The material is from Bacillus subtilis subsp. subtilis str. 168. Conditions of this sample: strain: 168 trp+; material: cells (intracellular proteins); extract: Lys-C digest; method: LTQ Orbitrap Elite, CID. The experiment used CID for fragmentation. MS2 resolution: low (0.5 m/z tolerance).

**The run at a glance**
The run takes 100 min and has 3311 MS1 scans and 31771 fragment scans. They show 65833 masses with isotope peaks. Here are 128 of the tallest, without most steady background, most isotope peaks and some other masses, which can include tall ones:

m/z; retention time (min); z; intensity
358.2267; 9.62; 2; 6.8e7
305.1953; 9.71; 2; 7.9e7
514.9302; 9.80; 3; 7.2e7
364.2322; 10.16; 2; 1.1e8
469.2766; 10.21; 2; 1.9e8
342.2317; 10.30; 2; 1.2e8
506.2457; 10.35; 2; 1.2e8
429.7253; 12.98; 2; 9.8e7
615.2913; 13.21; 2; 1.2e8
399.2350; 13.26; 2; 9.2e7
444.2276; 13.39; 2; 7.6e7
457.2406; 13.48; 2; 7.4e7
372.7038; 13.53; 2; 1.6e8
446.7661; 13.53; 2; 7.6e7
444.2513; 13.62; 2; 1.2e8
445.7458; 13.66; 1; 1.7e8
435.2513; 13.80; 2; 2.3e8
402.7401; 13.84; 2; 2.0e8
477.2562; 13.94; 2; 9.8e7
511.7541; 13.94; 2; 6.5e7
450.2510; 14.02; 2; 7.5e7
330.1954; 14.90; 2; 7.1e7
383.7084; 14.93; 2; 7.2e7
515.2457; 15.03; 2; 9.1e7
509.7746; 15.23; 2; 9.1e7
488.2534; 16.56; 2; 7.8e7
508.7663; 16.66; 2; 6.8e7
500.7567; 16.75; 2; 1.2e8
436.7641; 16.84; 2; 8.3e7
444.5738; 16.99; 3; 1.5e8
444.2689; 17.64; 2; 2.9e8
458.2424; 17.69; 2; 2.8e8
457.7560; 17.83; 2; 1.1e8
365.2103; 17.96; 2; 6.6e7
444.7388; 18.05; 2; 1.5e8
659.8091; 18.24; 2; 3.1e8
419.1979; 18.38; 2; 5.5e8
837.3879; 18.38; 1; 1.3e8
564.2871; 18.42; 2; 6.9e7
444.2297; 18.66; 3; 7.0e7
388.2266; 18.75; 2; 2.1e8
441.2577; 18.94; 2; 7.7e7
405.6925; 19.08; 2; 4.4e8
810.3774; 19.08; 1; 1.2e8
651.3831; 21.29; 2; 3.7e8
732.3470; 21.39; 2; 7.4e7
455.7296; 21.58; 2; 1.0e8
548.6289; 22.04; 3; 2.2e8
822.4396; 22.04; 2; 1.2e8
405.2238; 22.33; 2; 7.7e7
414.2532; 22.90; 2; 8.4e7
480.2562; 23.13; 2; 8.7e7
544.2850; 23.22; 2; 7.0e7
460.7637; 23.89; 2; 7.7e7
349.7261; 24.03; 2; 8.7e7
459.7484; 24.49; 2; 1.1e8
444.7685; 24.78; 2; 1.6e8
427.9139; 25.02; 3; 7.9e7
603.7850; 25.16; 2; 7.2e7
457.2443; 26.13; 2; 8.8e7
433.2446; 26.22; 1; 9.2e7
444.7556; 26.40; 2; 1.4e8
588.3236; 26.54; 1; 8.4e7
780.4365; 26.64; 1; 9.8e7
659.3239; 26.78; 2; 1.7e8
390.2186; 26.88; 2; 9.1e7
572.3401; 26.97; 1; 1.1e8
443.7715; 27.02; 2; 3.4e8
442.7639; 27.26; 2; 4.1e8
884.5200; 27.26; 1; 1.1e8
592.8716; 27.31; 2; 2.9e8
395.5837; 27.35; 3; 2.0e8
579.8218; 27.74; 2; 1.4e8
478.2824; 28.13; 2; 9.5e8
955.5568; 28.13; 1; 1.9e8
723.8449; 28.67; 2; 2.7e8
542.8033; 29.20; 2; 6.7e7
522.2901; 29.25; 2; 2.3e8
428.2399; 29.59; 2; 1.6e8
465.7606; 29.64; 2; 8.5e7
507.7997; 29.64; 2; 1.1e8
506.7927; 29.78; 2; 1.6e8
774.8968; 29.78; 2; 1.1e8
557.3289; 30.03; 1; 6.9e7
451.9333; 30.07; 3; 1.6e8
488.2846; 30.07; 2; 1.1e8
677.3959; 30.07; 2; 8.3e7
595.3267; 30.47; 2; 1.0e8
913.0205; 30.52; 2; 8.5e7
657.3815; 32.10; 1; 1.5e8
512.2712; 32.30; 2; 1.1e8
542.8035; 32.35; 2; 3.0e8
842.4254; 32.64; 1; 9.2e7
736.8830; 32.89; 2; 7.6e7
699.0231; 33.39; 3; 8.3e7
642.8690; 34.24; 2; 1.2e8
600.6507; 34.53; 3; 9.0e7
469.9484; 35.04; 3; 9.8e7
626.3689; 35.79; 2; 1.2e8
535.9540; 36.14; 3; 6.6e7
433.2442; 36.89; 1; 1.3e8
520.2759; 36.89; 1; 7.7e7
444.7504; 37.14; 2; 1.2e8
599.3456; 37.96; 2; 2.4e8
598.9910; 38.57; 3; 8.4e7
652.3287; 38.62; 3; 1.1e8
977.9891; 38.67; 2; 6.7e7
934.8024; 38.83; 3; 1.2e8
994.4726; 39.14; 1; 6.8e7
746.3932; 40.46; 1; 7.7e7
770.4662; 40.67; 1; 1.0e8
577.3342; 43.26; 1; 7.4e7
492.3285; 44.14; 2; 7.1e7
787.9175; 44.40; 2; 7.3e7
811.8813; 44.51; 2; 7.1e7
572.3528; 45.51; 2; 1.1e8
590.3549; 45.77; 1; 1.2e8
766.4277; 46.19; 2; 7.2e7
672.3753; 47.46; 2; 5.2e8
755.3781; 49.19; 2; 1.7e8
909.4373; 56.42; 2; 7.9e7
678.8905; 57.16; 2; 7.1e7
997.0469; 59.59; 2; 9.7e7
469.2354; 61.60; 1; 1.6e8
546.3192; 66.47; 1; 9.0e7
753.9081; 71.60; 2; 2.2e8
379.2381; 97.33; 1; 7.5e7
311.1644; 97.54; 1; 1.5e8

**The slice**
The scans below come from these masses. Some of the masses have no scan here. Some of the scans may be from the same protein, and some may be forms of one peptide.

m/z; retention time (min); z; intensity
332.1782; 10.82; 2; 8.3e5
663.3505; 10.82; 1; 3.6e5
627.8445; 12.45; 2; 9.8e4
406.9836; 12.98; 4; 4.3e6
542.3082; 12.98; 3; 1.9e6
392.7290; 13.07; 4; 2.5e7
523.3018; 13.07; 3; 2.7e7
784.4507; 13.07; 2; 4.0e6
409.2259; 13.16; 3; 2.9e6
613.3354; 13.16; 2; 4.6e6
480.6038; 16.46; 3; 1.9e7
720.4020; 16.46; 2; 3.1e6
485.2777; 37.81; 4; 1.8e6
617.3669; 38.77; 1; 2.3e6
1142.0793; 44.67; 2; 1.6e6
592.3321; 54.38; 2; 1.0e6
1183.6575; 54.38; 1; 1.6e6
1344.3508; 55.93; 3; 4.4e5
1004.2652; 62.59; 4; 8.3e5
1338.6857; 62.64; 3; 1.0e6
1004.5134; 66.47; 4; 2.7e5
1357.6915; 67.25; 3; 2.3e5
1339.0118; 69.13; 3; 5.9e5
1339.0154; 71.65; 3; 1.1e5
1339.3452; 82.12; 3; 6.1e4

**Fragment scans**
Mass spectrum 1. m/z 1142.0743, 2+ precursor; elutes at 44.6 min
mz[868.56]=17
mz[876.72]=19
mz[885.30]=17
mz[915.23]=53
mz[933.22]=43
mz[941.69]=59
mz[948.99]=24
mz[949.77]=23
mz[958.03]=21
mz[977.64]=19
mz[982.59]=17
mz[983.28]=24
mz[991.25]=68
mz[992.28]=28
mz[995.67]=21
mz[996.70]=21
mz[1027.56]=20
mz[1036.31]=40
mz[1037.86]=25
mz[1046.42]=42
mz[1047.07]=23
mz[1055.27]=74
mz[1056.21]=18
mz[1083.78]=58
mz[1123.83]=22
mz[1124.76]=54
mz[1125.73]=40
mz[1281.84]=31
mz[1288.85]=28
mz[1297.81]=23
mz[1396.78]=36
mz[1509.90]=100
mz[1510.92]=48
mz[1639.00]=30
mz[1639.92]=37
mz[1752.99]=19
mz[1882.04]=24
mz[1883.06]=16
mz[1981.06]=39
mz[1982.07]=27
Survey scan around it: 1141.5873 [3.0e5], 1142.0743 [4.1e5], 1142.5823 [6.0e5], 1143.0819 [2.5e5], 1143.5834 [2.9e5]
Peaks accounted for:
y11: 1288.85
y19++: 958.03
y21++: 1036.31
b12: 995.67
b15: 1396.78
b16: 1509.90
b17: 1639.00
b18: 1752.99
b19: 1882.04
b19++: 941.69
b20: 1981.06
b20++: 991.25
b21++: 1055.27
b12-H2O: 977.64
b22++ or y22-H2O++: 1083.78
b16 M+1: 1510.92
b17 M+1: 1639.92
b19 M+1: 1883.06
b20 M+1: 1982.07
Assignment: VIGVGGGGNNAVNRMIENEVQGV
Probability correct: 99%
Other contenders: none
Protein: Cell division protein FtsZ (ftsZ, P17865)

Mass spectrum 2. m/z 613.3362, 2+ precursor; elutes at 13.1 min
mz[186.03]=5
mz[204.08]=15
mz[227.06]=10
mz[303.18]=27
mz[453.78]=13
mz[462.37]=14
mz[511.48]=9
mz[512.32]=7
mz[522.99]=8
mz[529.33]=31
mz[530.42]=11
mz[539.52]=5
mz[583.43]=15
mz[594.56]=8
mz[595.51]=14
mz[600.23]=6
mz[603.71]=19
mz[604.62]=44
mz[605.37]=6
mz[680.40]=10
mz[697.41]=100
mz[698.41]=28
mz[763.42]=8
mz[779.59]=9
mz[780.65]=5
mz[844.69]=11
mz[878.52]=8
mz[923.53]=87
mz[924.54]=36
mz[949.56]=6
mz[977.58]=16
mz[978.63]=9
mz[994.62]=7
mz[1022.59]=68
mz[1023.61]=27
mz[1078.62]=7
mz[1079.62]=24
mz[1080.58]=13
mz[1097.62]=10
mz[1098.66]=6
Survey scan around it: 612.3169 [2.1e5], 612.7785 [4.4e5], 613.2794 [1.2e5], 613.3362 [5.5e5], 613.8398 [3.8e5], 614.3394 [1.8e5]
Peaks accounted for:
y2: 204.08
y3: 303.18
y5: 529.33
b7: 583.43
b8: 697.41
b10: 923.53
b10++: 462.37
b11: 1022.59
b12: 1079.62
b8-NH3: 680.40
prec-H2O++: 604.62
y5 M+1: 530.42
b8 M+1: 698.41
b10 M+1: 924.54
b11 M+1: 1023.61
b12 M+1: 1080.58
Assignment: RGLGAGANPEVGK
Probability correct: 99%
Other contenders: none
Protein: Cell division protein FtsZ (ftsZ, P17865)

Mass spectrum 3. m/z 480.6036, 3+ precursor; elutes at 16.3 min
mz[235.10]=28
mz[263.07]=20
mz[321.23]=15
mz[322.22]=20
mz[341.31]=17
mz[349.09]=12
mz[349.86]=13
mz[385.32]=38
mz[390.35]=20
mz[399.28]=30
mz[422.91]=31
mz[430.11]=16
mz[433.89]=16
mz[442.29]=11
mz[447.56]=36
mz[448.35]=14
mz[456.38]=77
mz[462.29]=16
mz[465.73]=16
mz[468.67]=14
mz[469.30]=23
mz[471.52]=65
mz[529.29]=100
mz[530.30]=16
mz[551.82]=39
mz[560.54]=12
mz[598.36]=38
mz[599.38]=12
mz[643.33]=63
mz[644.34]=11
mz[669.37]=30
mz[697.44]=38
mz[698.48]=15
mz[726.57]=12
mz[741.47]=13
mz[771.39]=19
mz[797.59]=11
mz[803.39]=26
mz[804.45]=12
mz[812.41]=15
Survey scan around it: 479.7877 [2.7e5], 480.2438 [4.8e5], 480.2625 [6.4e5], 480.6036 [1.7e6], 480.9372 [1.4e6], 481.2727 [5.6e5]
Peaks accounted for:
y5: 529.29
y6: 643.33
y6++: 322.22
y8: 771.39
b6: 598.36
b7: 669.37
b9: 797.59
b9++: 399.28
b10++: 456.38
b9-H2O++: 390.35
y5 M+1: 530.30
b6 M+1: 599.38
y6 M+1: 644.34
Assignment: LTRGLGAGANPEVGK
Probability correct: 90%
Other contenders: none
Protein: Cell division protein FtsZ (ftsZ, P17865)

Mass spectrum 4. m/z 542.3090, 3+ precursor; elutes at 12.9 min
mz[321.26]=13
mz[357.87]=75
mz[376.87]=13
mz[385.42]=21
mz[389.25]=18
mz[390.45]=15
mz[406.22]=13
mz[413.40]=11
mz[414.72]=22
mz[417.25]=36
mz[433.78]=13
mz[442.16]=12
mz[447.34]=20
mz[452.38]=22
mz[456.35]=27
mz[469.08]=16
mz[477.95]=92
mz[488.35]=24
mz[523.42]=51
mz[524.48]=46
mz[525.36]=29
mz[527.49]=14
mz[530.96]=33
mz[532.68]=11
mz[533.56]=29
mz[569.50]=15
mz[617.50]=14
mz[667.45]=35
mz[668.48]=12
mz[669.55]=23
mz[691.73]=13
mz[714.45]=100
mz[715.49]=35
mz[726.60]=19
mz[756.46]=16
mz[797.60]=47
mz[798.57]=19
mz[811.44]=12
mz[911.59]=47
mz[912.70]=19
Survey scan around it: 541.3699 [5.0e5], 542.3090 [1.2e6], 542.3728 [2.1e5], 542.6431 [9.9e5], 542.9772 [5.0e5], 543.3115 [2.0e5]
Relative to scan 3, this peptide measures about 185.12 Da heavier. Shared peaks include that scan's b7, b9 and b10++. Moved by the same mass: that scan's y5 to 714.45 (y6 here).
Peaks accounted for:
y3: 389.25
y4: 488.35
y5: 617.50
y6: 714.45
y6++: 357.87
y15++: 756.46
b7: 669.55
b8: 726.60
b9: 797.60
b10: 911.59
b10++: 456.35
b12++: 569.50
y7-NH3: 811.44
b5-H2O: 523.42
b10-H2O++: 447.34
y6 M+1: 715.49
b9 M+1: 798.57
b10 M+1: 912.70
Assignment: LTRGLGAGANPEVGK(cam)K
Probability correct: 60%
Other contenders: LTRGLGAGANPEVGKK(cam) (confidence 5%); anything else (confidence 35%)
Protein: Cell division protein FtsZ (ftsZ, P17865), if the peptide is right

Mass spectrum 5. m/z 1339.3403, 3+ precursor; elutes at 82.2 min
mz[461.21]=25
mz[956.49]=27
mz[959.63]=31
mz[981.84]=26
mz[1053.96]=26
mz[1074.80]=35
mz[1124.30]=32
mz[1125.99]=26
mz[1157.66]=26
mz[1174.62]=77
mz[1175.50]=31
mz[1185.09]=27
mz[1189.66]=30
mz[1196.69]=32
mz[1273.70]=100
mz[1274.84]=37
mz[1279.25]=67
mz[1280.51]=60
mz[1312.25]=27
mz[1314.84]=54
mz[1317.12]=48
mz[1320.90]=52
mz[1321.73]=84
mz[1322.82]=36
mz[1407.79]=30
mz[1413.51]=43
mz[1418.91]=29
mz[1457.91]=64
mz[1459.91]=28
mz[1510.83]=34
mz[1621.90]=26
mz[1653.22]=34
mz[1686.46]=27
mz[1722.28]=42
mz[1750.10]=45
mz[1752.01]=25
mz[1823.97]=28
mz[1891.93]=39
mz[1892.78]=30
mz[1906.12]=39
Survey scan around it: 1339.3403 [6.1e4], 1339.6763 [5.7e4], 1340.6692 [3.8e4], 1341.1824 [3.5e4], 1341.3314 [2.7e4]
Peaks accounted for:
y4: 461.21
y9: 959.63
y11: 1174.62
y12: 1273.70
y14: 1457.91
y16: 1750.10
y18: 1906.12
y27++: 1510.83
y30++: 1653.22
b25++: 1280.51
b33++: 1686.46
b34++: 1722.28
b37++: 1891.93
y11-NH3: 1157.66
b23-NH3++: 1125.99
b24-H2O++: 1189.66
y11 M+1: 1175.50
y12 M+1: 1274.84
Assignment: VIGVGGGGNN(deam)AVN(deam)RMIENEVQGVEYIAVNTDAQALNLSK
Probability correct: 15%
Other contenders: VIGVGGGGNNAVNRMIEN(deam)EVQ(deam)GVEYIAVNTDAQALNLSK (confidence 15%); VIGVGGGGN(deam)NAVN(deam)RMIENEVQGVEYIAVNTDAQALNLSK (confidence 5%); VIGVGGGGNN(deam)AVNRMIEN(deam)EVQGVEYIAVNTDAQALNLSK (confidence 5%); anything else (confidence 60%)
Protein: Cell division protein FtsZ (ftsZ, P17865), if the peptide is right

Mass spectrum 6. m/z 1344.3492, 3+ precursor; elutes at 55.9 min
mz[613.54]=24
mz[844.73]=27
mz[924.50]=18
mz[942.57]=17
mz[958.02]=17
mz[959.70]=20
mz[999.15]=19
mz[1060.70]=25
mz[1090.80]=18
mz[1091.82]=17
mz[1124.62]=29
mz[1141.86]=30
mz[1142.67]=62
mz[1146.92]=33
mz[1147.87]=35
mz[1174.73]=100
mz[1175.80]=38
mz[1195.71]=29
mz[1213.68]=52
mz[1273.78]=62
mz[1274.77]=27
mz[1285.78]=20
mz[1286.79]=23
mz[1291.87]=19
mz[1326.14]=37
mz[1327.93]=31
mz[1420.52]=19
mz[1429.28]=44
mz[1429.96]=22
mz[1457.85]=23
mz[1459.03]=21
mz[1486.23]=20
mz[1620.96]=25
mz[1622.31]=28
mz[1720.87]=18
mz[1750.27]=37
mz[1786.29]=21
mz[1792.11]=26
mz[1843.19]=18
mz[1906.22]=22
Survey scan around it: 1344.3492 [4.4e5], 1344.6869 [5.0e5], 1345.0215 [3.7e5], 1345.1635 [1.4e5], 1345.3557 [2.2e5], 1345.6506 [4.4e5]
Peaks accounted for:
y8: 844.73
y9: 959.70
y10: 1060.70
y11: 1174.73
y12: 1273.78
y14: 1457.85
y15: 1620.96
y18: 1906.22
b20++: 999.15
b29++: 1486.23
y9-NH3: 942.57
y11 M+1: 1175.80
y12 M+1: 1274.77
y14 M+1: 1459.03
Assignment: VIGVGGGGNNAVNRM(ox)IENEVQGVEYIAVNTDAQALNLSK as its M+1 isotope
Probability correct: 25%
Other contenders: VIGVGGGGNNAVNR(cit)M(ox)IENEVQGVEYIAVNTDAQALNLSK (confidence 15%); VIGVGGGGNNAVNRM(ox)IENEVQ(deam)GVEYIAVNTDAQALNLSK (confidence 10%); VIGVGGGGNNAVNRM(ox)IEN(deam)EVQGVEYIAVNTDAQALNLSK (confidence 10%); anything else (confidence 40%)
Protein: Cell division protein FtsZ (ftsZ, P17865), if the peptide is right

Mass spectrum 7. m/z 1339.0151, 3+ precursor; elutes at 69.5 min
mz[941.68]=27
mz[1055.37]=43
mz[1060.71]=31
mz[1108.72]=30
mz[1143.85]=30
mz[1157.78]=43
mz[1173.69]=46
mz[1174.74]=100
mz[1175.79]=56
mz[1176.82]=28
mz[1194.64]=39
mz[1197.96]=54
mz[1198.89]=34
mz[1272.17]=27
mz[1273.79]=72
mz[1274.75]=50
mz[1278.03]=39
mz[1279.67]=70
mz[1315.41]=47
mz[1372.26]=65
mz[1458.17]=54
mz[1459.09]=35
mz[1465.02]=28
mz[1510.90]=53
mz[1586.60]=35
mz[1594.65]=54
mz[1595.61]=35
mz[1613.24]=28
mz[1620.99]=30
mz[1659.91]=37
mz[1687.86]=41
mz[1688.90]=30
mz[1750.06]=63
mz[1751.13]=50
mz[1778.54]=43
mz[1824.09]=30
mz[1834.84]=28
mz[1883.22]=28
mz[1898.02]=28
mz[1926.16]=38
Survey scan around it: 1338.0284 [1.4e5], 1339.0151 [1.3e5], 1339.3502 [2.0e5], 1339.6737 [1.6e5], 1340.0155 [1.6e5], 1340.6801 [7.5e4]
Peaks accounted for:
y10: 1060.71
y11: 1174.74
y12: 1273.79
y15: 1620.99
y16: 1750.06
y27++: 1510.90
y35++: 1824.09
b25++: 1279.67
b31++: 1586.60
b36++: 1834.84
b32-H2O++: 1613.24
b19++ or y9-H2O: 941.68
y11 M+1: 1175.79
y12 M+1: 1274.75
y16 M+1: 1751.13
Assignment: VIGVGGGGNNAVNRMIENEVQ(deam)GVEYIAVNTDAQALNLSK
Probability correct: 25%
Other contenders: VIGVGGGGNNAVNRMIEN(deam)EVQGVEYIAVNTDAQALNLSK (confidence 25%); VIGVGGGGNNAVN(deam)RMIENEVQGVEYIAVNTDAQALNLSK (confidence 10%); VIGVGGGGNN(deam)AVNRMIENEVQGVEYIAVNTDAQALNLSK (confidence 10%); anything else (confidence 30%)
Protein: Cell division protein FtsZ (ftsZ, P17865), if the peptide is right

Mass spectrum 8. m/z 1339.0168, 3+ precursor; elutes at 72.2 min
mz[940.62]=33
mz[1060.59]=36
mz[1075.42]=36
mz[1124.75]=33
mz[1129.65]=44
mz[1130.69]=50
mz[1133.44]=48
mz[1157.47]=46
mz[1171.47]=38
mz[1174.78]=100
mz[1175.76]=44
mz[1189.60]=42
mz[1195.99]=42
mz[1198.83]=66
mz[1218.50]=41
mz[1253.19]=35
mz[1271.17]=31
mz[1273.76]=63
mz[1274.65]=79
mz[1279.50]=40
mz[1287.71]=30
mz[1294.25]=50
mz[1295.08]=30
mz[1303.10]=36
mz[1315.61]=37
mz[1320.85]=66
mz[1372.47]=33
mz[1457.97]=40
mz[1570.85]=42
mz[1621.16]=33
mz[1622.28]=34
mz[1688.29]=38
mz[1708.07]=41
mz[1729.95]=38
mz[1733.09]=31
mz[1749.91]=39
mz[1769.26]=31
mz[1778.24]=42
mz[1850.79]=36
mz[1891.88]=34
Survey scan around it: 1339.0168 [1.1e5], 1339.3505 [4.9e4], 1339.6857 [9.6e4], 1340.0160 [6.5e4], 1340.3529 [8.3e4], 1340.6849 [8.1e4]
Peaks accounted for:
y10: 1060.59
y11: 1174.78
y12: 1273.76
y14: 1457.97
y16: 1749.91
y23++: 1253.19
b23++: 1133.44
b25++: 1279.50
y15 or b32++: 1621.16
y11 M+1: 1175.76
Assignment: VIGVGGGGNNAVNRMIENEVQGVEYIAVNTDAQALNLSK as its M+1 isotope
Probability correct: 15%
Other contenders: VIGVGGGGN(deam)NAVNRMIENEVQGVEYIAVNTDAQALNLSK (confidence 5%); VIGVGGGGNNAVN(deam)RMIENEVQGVEYIAVNTDAQALNLSK (confidence 5%); VIGVGGGGNN(deam)AVNRMIENEVQGVEYIAVNTDAQALNLSK (confidence 5%); anything else (confidence 70%)
Protein: Cell division protein FtsZ (ftsZ, P17865), if the peptide is right

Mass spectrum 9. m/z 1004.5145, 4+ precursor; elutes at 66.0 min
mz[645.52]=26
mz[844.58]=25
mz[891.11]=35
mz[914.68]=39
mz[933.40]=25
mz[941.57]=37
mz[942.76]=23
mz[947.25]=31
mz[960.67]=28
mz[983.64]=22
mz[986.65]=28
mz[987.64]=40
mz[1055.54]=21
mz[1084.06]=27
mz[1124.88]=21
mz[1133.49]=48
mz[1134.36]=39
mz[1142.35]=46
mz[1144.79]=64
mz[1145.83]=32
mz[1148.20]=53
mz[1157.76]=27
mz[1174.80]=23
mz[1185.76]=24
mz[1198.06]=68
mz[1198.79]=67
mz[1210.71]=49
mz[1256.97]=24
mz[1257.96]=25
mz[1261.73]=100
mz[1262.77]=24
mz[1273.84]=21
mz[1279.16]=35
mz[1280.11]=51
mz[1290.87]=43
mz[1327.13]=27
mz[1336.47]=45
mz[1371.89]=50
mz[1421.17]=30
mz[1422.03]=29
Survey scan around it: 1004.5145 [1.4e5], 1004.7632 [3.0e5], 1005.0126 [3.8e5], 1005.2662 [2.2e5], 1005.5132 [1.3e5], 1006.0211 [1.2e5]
Peaks accounted for:
y6: 645.52
y8: 844.58
y11: 1174.80
y12: 1273.84
b19++: 941.57
b23++: 1133.49
b24++: 1198.06
b25++: 1279.16
b28++: 1421.17
b26-NH3++ or b26-H2O++: 1327.13
Assignment: VIGVGGGGNNAVNRMIENEVQGVEYIAVNTDAQALNLSK as its M+1 isotope
Probability correct: 20%
Other contenders: VIGVGGGGNNAVNRMIENEVQ(deam)GVEYIAVNTDAQALNLSK (confidence 10%); VIGVGGGGNNAVN(deam)RMIENEVQGVEYIAVNTDAQALNLSK (confidence 5%); VIGVGGGGN(deam)NAVNRMIENEVQGVEYIAVNTDAQALNLSK (confidence 5%); anything else (confidence 60%)
Protein: Cell division protein FtsZ (ftsZ, P17865), if the peptide is right

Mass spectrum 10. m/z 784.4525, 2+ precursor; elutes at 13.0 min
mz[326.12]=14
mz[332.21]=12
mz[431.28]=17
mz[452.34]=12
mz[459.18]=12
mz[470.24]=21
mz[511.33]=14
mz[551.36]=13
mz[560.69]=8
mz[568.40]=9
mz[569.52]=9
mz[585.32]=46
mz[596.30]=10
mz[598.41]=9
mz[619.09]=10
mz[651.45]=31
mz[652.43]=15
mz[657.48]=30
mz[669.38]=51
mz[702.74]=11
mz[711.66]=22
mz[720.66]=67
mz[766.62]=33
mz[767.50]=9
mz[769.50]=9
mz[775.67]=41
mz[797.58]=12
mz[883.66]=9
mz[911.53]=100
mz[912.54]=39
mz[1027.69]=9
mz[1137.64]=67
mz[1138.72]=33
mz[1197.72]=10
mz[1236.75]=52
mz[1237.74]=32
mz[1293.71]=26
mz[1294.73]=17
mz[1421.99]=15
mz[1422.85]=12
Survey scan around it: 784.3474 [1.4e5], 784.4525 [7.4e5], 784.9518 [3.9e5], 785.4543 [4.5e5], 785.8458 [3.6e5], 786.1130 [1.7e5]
Relative to scan 3, the neutral mass is about 128.10 Da heavier. The peaks in common include scan 3's b6, b7 and b9. Shifted by that mass: scan 3's y5 to 657.48 (y6 here).
Peaks accounted for:
y3: 332.21
y4: 431.28
y6: 657.48
y11: 1027.69
y13: 1197.72
b6: 598.41
b7: 669.38
b9: 797.58
b10: 911.53
b12: 1137.64
b12++: 569.52
b13: 1236.75
b13++: 619.09
b14: 1293.71
b15++: 711.66
b7-H2O: 651.45
a9: 769.50
prec-H2O++: 775.67
b10 M+1: 912.54
b12 M+1: 1138.72
b13 M+1: 1237.74
b14 M+1: 1294.73
Assignment: LTRGLGAGANPEVGKK
Probability correct: 99%
Other contenders: none
Protein: Cell division protein FtsZ (ftsZ, P17865)

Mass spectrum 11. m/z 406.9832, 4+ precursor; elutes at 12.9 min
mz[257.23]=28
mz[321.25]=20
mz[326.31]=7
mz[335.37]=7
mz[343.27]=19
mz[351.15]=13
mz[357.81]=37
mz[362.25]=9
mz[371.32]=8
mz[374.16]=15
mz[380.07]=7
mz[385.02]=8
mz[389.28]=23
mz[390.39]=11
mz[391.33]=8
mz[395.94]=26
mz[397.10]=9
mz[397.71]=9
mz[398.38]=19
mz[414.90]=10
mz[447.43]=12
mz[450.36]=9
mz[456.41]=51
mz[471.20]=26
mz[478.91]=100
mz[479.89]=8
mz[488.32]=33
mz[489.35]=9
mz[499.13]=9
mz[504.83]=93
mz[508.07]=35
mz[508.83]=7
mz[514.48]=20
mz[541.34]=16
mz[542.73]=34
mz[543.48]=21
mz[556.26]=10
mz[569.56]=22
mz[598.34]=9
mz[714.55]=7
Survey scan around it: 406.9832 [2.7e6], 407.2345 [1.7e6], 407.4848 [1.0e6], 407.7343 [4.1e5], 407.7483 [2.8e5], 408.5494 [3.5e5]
Against scan 10, this peptide measures about 57.01 Da heavier. Recurring here: scan 10's b6 and b12++. Shifted by that mass: scan 10's y3 to 389.28, y4 to 488.32, y6 to 714.55.
Peaks accounted for:
y3: 389.28
y4: 488.32
y6: 714.55
y6++: 357.81
y7++: 414.90
y8++: 450.36
y9++: 478.91
y10++: 514.48
y11++: 542.73
b3: 371.32
b5: 541.34
b6: 598.34
b7++: 335.37
b10++: 456.41
b12++: 569.56
b10-H2O++: 447.43
a3 or y10+++: 343.27
y14+++ or y4-NH3: 471.20
b11++ or y15+++: 504.83
y4 M+1: 489.35
Assignment: LTRGLGAGANPEVGK(cam)K
Probability correct: 65%
Other contenders: LTRGLGAGANPEVGKK(cam) (confidence 5%); anything else (confidence 30%)
Protein: Cell division protein FtsZ (ftsZ, P17865), if the peptide is right

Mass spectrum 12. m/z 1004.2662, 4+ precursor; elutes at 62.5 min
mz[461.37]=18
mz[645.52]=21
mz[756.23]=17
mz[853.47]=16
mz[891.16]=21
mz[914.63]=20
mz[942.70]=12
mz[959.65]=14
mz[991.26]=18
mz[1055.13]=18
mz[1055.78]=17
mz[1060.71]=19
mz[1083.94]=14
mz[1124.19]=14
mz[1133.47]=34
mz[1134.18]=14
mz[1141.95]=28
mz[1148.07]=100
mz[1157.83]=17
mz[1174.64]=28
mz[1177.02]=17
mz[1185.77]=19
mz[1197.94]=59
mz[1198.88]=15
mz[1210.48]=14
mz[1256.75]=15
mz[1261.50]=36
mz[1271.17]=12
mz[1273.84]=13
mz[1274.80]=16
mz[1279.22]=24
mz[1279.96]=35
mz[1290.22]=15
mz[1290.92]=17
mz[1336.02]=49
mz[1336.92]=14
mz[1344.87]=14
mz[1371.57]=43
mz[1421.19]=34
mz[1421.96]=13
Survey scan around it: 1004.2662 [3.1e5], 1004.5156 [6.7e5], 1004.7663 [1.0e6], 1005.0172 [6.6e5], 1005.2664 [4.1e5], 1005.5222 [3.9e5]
Peaks accounted for:
y4: 461.37
y6: 645.52
y9: 959.65
y10: 1060.71
y11: 1174.64
y12: 1273.84
y13: 1344.87
b20++: 991.26
b21++: 1055.13
b22++: 1083.94
b23++: 1133.47
b24++: 1197.94
b25++: 1279.22
b26++: 1336.02
b27++: 1371.57
b28++: 1421.19
y12-NH3: 1256.75
b23-H2O++: 1124.19
Assignment: VIGVGGGGNNAVNRMIENEVQGVEYIAVNTDAQALNLSK
Probability correct: 90%
Other contenders: none
Protein: Cell division protein FtsZ (ftsZ, P17865)

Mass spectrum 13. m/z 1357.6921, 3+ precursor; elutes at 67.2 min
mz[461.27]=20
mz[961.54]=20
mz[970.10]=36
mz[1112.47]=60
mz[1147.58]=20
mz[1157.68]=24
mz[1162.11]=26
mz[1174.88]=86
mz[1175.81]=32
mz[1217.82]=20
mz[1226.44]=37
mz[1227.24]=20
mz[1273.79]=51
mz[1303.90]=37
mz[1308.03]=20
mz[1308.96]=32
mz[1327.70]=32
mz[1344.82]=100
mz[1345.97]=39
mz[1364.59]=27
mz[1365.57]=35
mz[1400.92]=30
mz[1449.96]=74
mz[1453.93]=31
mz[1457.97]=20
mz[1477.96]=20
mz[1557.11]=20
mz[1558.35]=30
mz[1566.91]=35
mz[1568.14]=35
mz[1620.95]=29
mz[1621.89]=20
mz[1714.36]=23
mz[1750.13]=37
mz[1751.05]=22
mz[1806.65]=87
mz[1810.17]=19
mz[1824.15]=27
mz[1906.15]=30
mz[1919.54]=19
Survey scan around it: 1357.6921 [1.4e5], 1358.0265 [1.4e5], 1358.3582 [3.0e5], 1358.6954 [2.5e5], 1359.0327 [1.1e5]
Peaks accounted for:
y4: 461.27
y11: 1174.88
y12: 1273.79
y13: 1344.82
y14: 1457.97
y15: 1620.95
y16: 1750.13
y18: 1906.15
b19++: 970.10
b22++: 1112.47
b24++: 1226.44
b25++: 1308.03
b26++: 1364.59
b30++: 1557.11
b37++: 1919.54
y11-NH3: 1157.68
y11 M+1: 1175.81
y13 M+1: 1345.97
y16 M+1: 1751.05
Assignment: VIGVGGGGNNAVNRMIENE(cam)VQGVEYIAVNTDAQALNLSK
Probability correct: 10%
Other contenders: VIGVGGGGNNAVNRMIE(cam)NEVQGVEYIAVNTDAQALNLSK (confidence 10%); VIGVGGGGNNAVNRM(cam)IENEVQGVEYIAVNTDAQALNLSK (confidence 10%); anything else (confidence 70%)
Protein: Cell division protein FtsZ (ftsZ, P17865), if the peptide is right

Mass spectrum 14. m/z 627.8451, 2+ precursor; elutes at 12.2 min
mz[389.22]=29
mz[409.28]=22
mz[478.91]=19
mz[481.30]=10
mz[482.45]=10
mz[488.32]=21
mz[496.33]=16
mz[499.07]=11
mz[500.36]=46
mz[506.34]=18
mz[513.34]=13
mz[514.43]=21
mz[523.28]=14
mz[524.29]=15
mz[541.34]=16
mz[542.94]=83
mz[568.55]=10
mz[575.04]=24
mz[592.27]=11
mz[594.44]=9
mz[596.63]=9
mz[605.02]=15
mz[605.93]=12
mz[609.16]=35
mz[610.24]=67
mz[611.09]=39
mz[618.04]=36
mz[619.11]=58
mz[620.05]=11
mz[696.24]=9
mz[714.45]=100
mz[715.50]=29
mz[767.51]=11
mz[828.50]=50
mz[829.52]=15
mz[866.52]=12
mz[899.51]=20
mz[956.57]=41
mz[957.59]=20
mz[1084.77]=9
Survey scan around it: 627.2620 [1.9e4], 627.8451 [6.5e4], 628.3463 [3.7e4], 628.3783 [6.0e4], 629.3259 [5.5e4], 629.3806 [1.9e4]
Peaks accounted for:
y3: 389.22
y4: 488.32
y6: 714.45
y7: 828.50
y8: 899.51
y9: 956.57
y9++: 478.91
y10++: 514.43
y11++: 542.94
b7: 541.34
b9: 767.51
b10: 866.52
b6-H2O: 409.28
b7-H2O: 523.28
b7-NH3: 524.29
a7: 513.34
prec-H2O++: 619.11
y6 M+1: 715.50
y7 M+1: 829.52
y9 M+1: 957.59
Assignment: GLGAGANPEVGK(cam)K
Probability correct: 70%
Other contenders: anything else (confidence 30%)
Protein: Cell division protein FtsZ (ftsZ, P17865), if the peptide is right

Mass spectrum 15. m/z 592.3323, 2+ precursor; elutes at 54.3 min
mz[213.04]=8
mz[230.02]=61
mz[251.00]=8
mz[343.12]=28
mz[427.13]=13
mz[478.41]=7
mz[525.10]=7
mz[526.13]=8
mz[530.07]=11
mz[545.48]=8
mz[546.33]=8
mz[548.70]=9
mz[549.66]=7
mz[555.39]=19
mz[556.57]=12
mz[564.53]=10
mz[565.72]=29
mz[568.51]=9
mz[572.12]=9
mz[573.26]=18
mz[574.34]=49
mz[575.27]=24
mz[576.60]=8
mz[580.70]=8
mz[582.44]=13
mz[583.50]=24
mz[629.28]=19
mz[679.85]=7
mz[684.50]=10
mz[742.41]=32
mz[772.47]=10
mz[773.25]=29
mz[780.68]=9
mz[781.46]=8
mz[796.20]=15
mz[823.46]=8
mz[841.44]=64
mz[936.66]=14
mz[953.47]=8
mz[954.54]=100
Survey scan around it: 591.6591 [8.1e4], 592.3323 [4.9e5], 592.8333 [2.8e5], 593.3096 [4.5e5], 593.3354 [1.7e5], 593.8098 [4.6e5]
Peaks accounted for:
y2: 230.02
y3: 343.12
y5: 555.39
b6: 629.28
b7: 742.41
b8: 841.44
b9: 954.54
y2-NH3: 213.04
b8-H2O: 823.46
prec-H2O++: 583.50
Assignment: EAVDTLIVIPN
Probability correct: 85%
Other contenders: anything else (confidence 15%)
Protein: Cell division protein FtsZ (ftsZ, P17865)

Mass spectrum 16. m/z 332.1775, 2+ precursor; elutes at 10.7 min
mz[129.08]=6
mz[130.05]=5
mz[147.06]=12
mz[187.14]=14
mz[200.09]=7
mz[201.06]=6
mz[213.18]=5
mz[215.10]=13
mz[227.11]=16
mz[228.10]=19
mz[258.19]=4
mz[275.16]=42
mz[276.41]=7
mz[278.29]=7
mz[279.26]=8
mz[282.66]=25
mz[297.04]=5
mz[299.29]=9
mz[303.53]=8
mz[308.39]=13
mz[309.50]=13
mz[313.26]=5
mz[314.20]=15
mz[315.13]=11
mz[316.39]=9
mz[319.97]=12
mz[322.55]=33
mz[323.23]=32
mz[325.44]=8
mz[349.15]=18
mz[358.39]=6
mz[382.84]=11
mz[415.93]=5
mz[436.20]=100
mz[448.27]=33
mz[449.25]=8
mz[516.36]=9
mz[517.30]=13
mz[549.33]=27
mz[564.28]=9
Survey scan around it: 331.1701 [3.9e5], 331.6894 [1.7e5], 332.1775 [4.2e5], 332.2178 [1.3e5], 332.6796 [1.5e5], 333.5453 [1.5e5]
Peaks accounted for:
y1: 147.06
y3: 349.15
y4: 436.20
y5: 549.33
y5++: 275.16
b3: 228.10
b6: 517.30
y1-H2O: 129.08
b4-H2O: 297.04
a3: 200.09
prec-H2O++: 323.23
Assignment: GGISAMK
Probability correct: 99%
Other contenders: none
Protein: Cell division protein FtsZ (ftsZ, P17865)

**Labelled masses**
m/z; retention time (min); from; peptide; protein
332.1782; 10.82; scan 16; GGISAMK; ftsZ
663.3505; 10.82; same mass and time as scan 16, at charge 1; GGISAMK; ftsZ
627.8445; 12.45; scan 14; GLGAGANPEVGK(cam)K (uncertain); ftsZ, if the peptide is right
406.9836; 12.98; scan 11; LTRGLGAGANPEVGK(cam)K (uncertain); ftsZ, if the peptide is right
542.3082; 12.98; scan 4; LTRGLGAGANPEVGK(cam)K (uncertain); ftsZ, if the peptide is right
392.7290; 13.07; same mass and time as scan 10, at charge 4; LTRGLGAGANPEVGKK; ftsZ
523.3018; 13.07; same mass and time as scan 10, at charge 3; LTRGLGAGANPEVGKK; ftsZ
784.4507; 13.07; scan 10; LTRGLGAGANPEVGKK; ftsZ
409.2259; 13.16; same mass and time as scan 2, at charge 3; RGLGAGANPEVGK; ftsZ
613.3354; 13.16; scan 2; RGLGAGANPEVGK; ftsZ
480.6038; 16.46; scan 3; LTRGLGAGANPEVGK; ftsZ
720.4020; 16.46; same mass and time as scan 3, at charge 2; LTRGLGAGANPEVGK; ftsZ
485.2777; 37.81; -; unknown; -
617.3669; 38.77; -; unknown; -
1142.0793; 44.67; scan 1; VIGVGGGGNNAVNRMIENEVQGV; ftsZ
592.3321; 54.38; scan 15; EAVDTLIVIPN; ftsZ
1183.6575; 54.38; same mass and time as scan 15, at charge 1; EAVDTLIVIPN; ftsZ
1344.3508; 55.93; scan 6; VIGVGGGGNNAVNRM(ox)IENEVQGVEYIAVNTDAQALNLSK as its M+1 isotope (only a guess); ftsZ, if the peptide is right
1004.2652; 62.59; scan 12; VIGVGGGGNNAVNRMIENEVQGVEYIAVNTDAQALNLSK; ftsZ
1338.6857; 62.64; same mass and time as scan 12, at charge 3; VIGVGGGGNNAVNRMIENEVQGVEYIAVNTDAQALNLSK; ftsZ
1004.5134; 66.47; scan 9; VIGVGGGGNNAVNRMIENEVQGVEYIAVNTDAQALNLSK as its M+1 isotope (only a guess); ftsZ, if the peptide is right
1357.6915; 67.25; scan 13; VIGVGGGGNNAVNRMIENE(cam)VQGVEYIAVNTDAQALNLSK (only a guess); ftsZ, if the peptide is right
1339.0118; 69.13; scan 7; VIGVGGGGNNAVNRMIENEVQ(deam)GVEYIAVNTDAQALNLSK (only a guess); ftsZ, if the peptide is right
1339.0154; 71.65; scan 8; VIGVGGGGNNAVNRMIENEVQGVEYIAVNTDAQALNLSK as its M+1 isotope (only a guess); ftsZ, if the peptide is right
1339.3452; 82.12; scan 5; VIGVGGGGNN(deam)AVN(deam)RMIENEVQGVEYIAVNTDAQALNLSK (only a guess); ftsZ, if the peptide is right

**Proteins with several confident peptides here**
- Scans 1, 2, 3, 10, 12, 15 and 16: 7 peptides of Cell division protein FtsZ (ftsZ, P17865). These scans cover residues 16-54, 65-80 and 149-166 of its 382 residues. Scans 4, 5, 6, 7, 8, 9, 11, 13 and 14 may belong here too.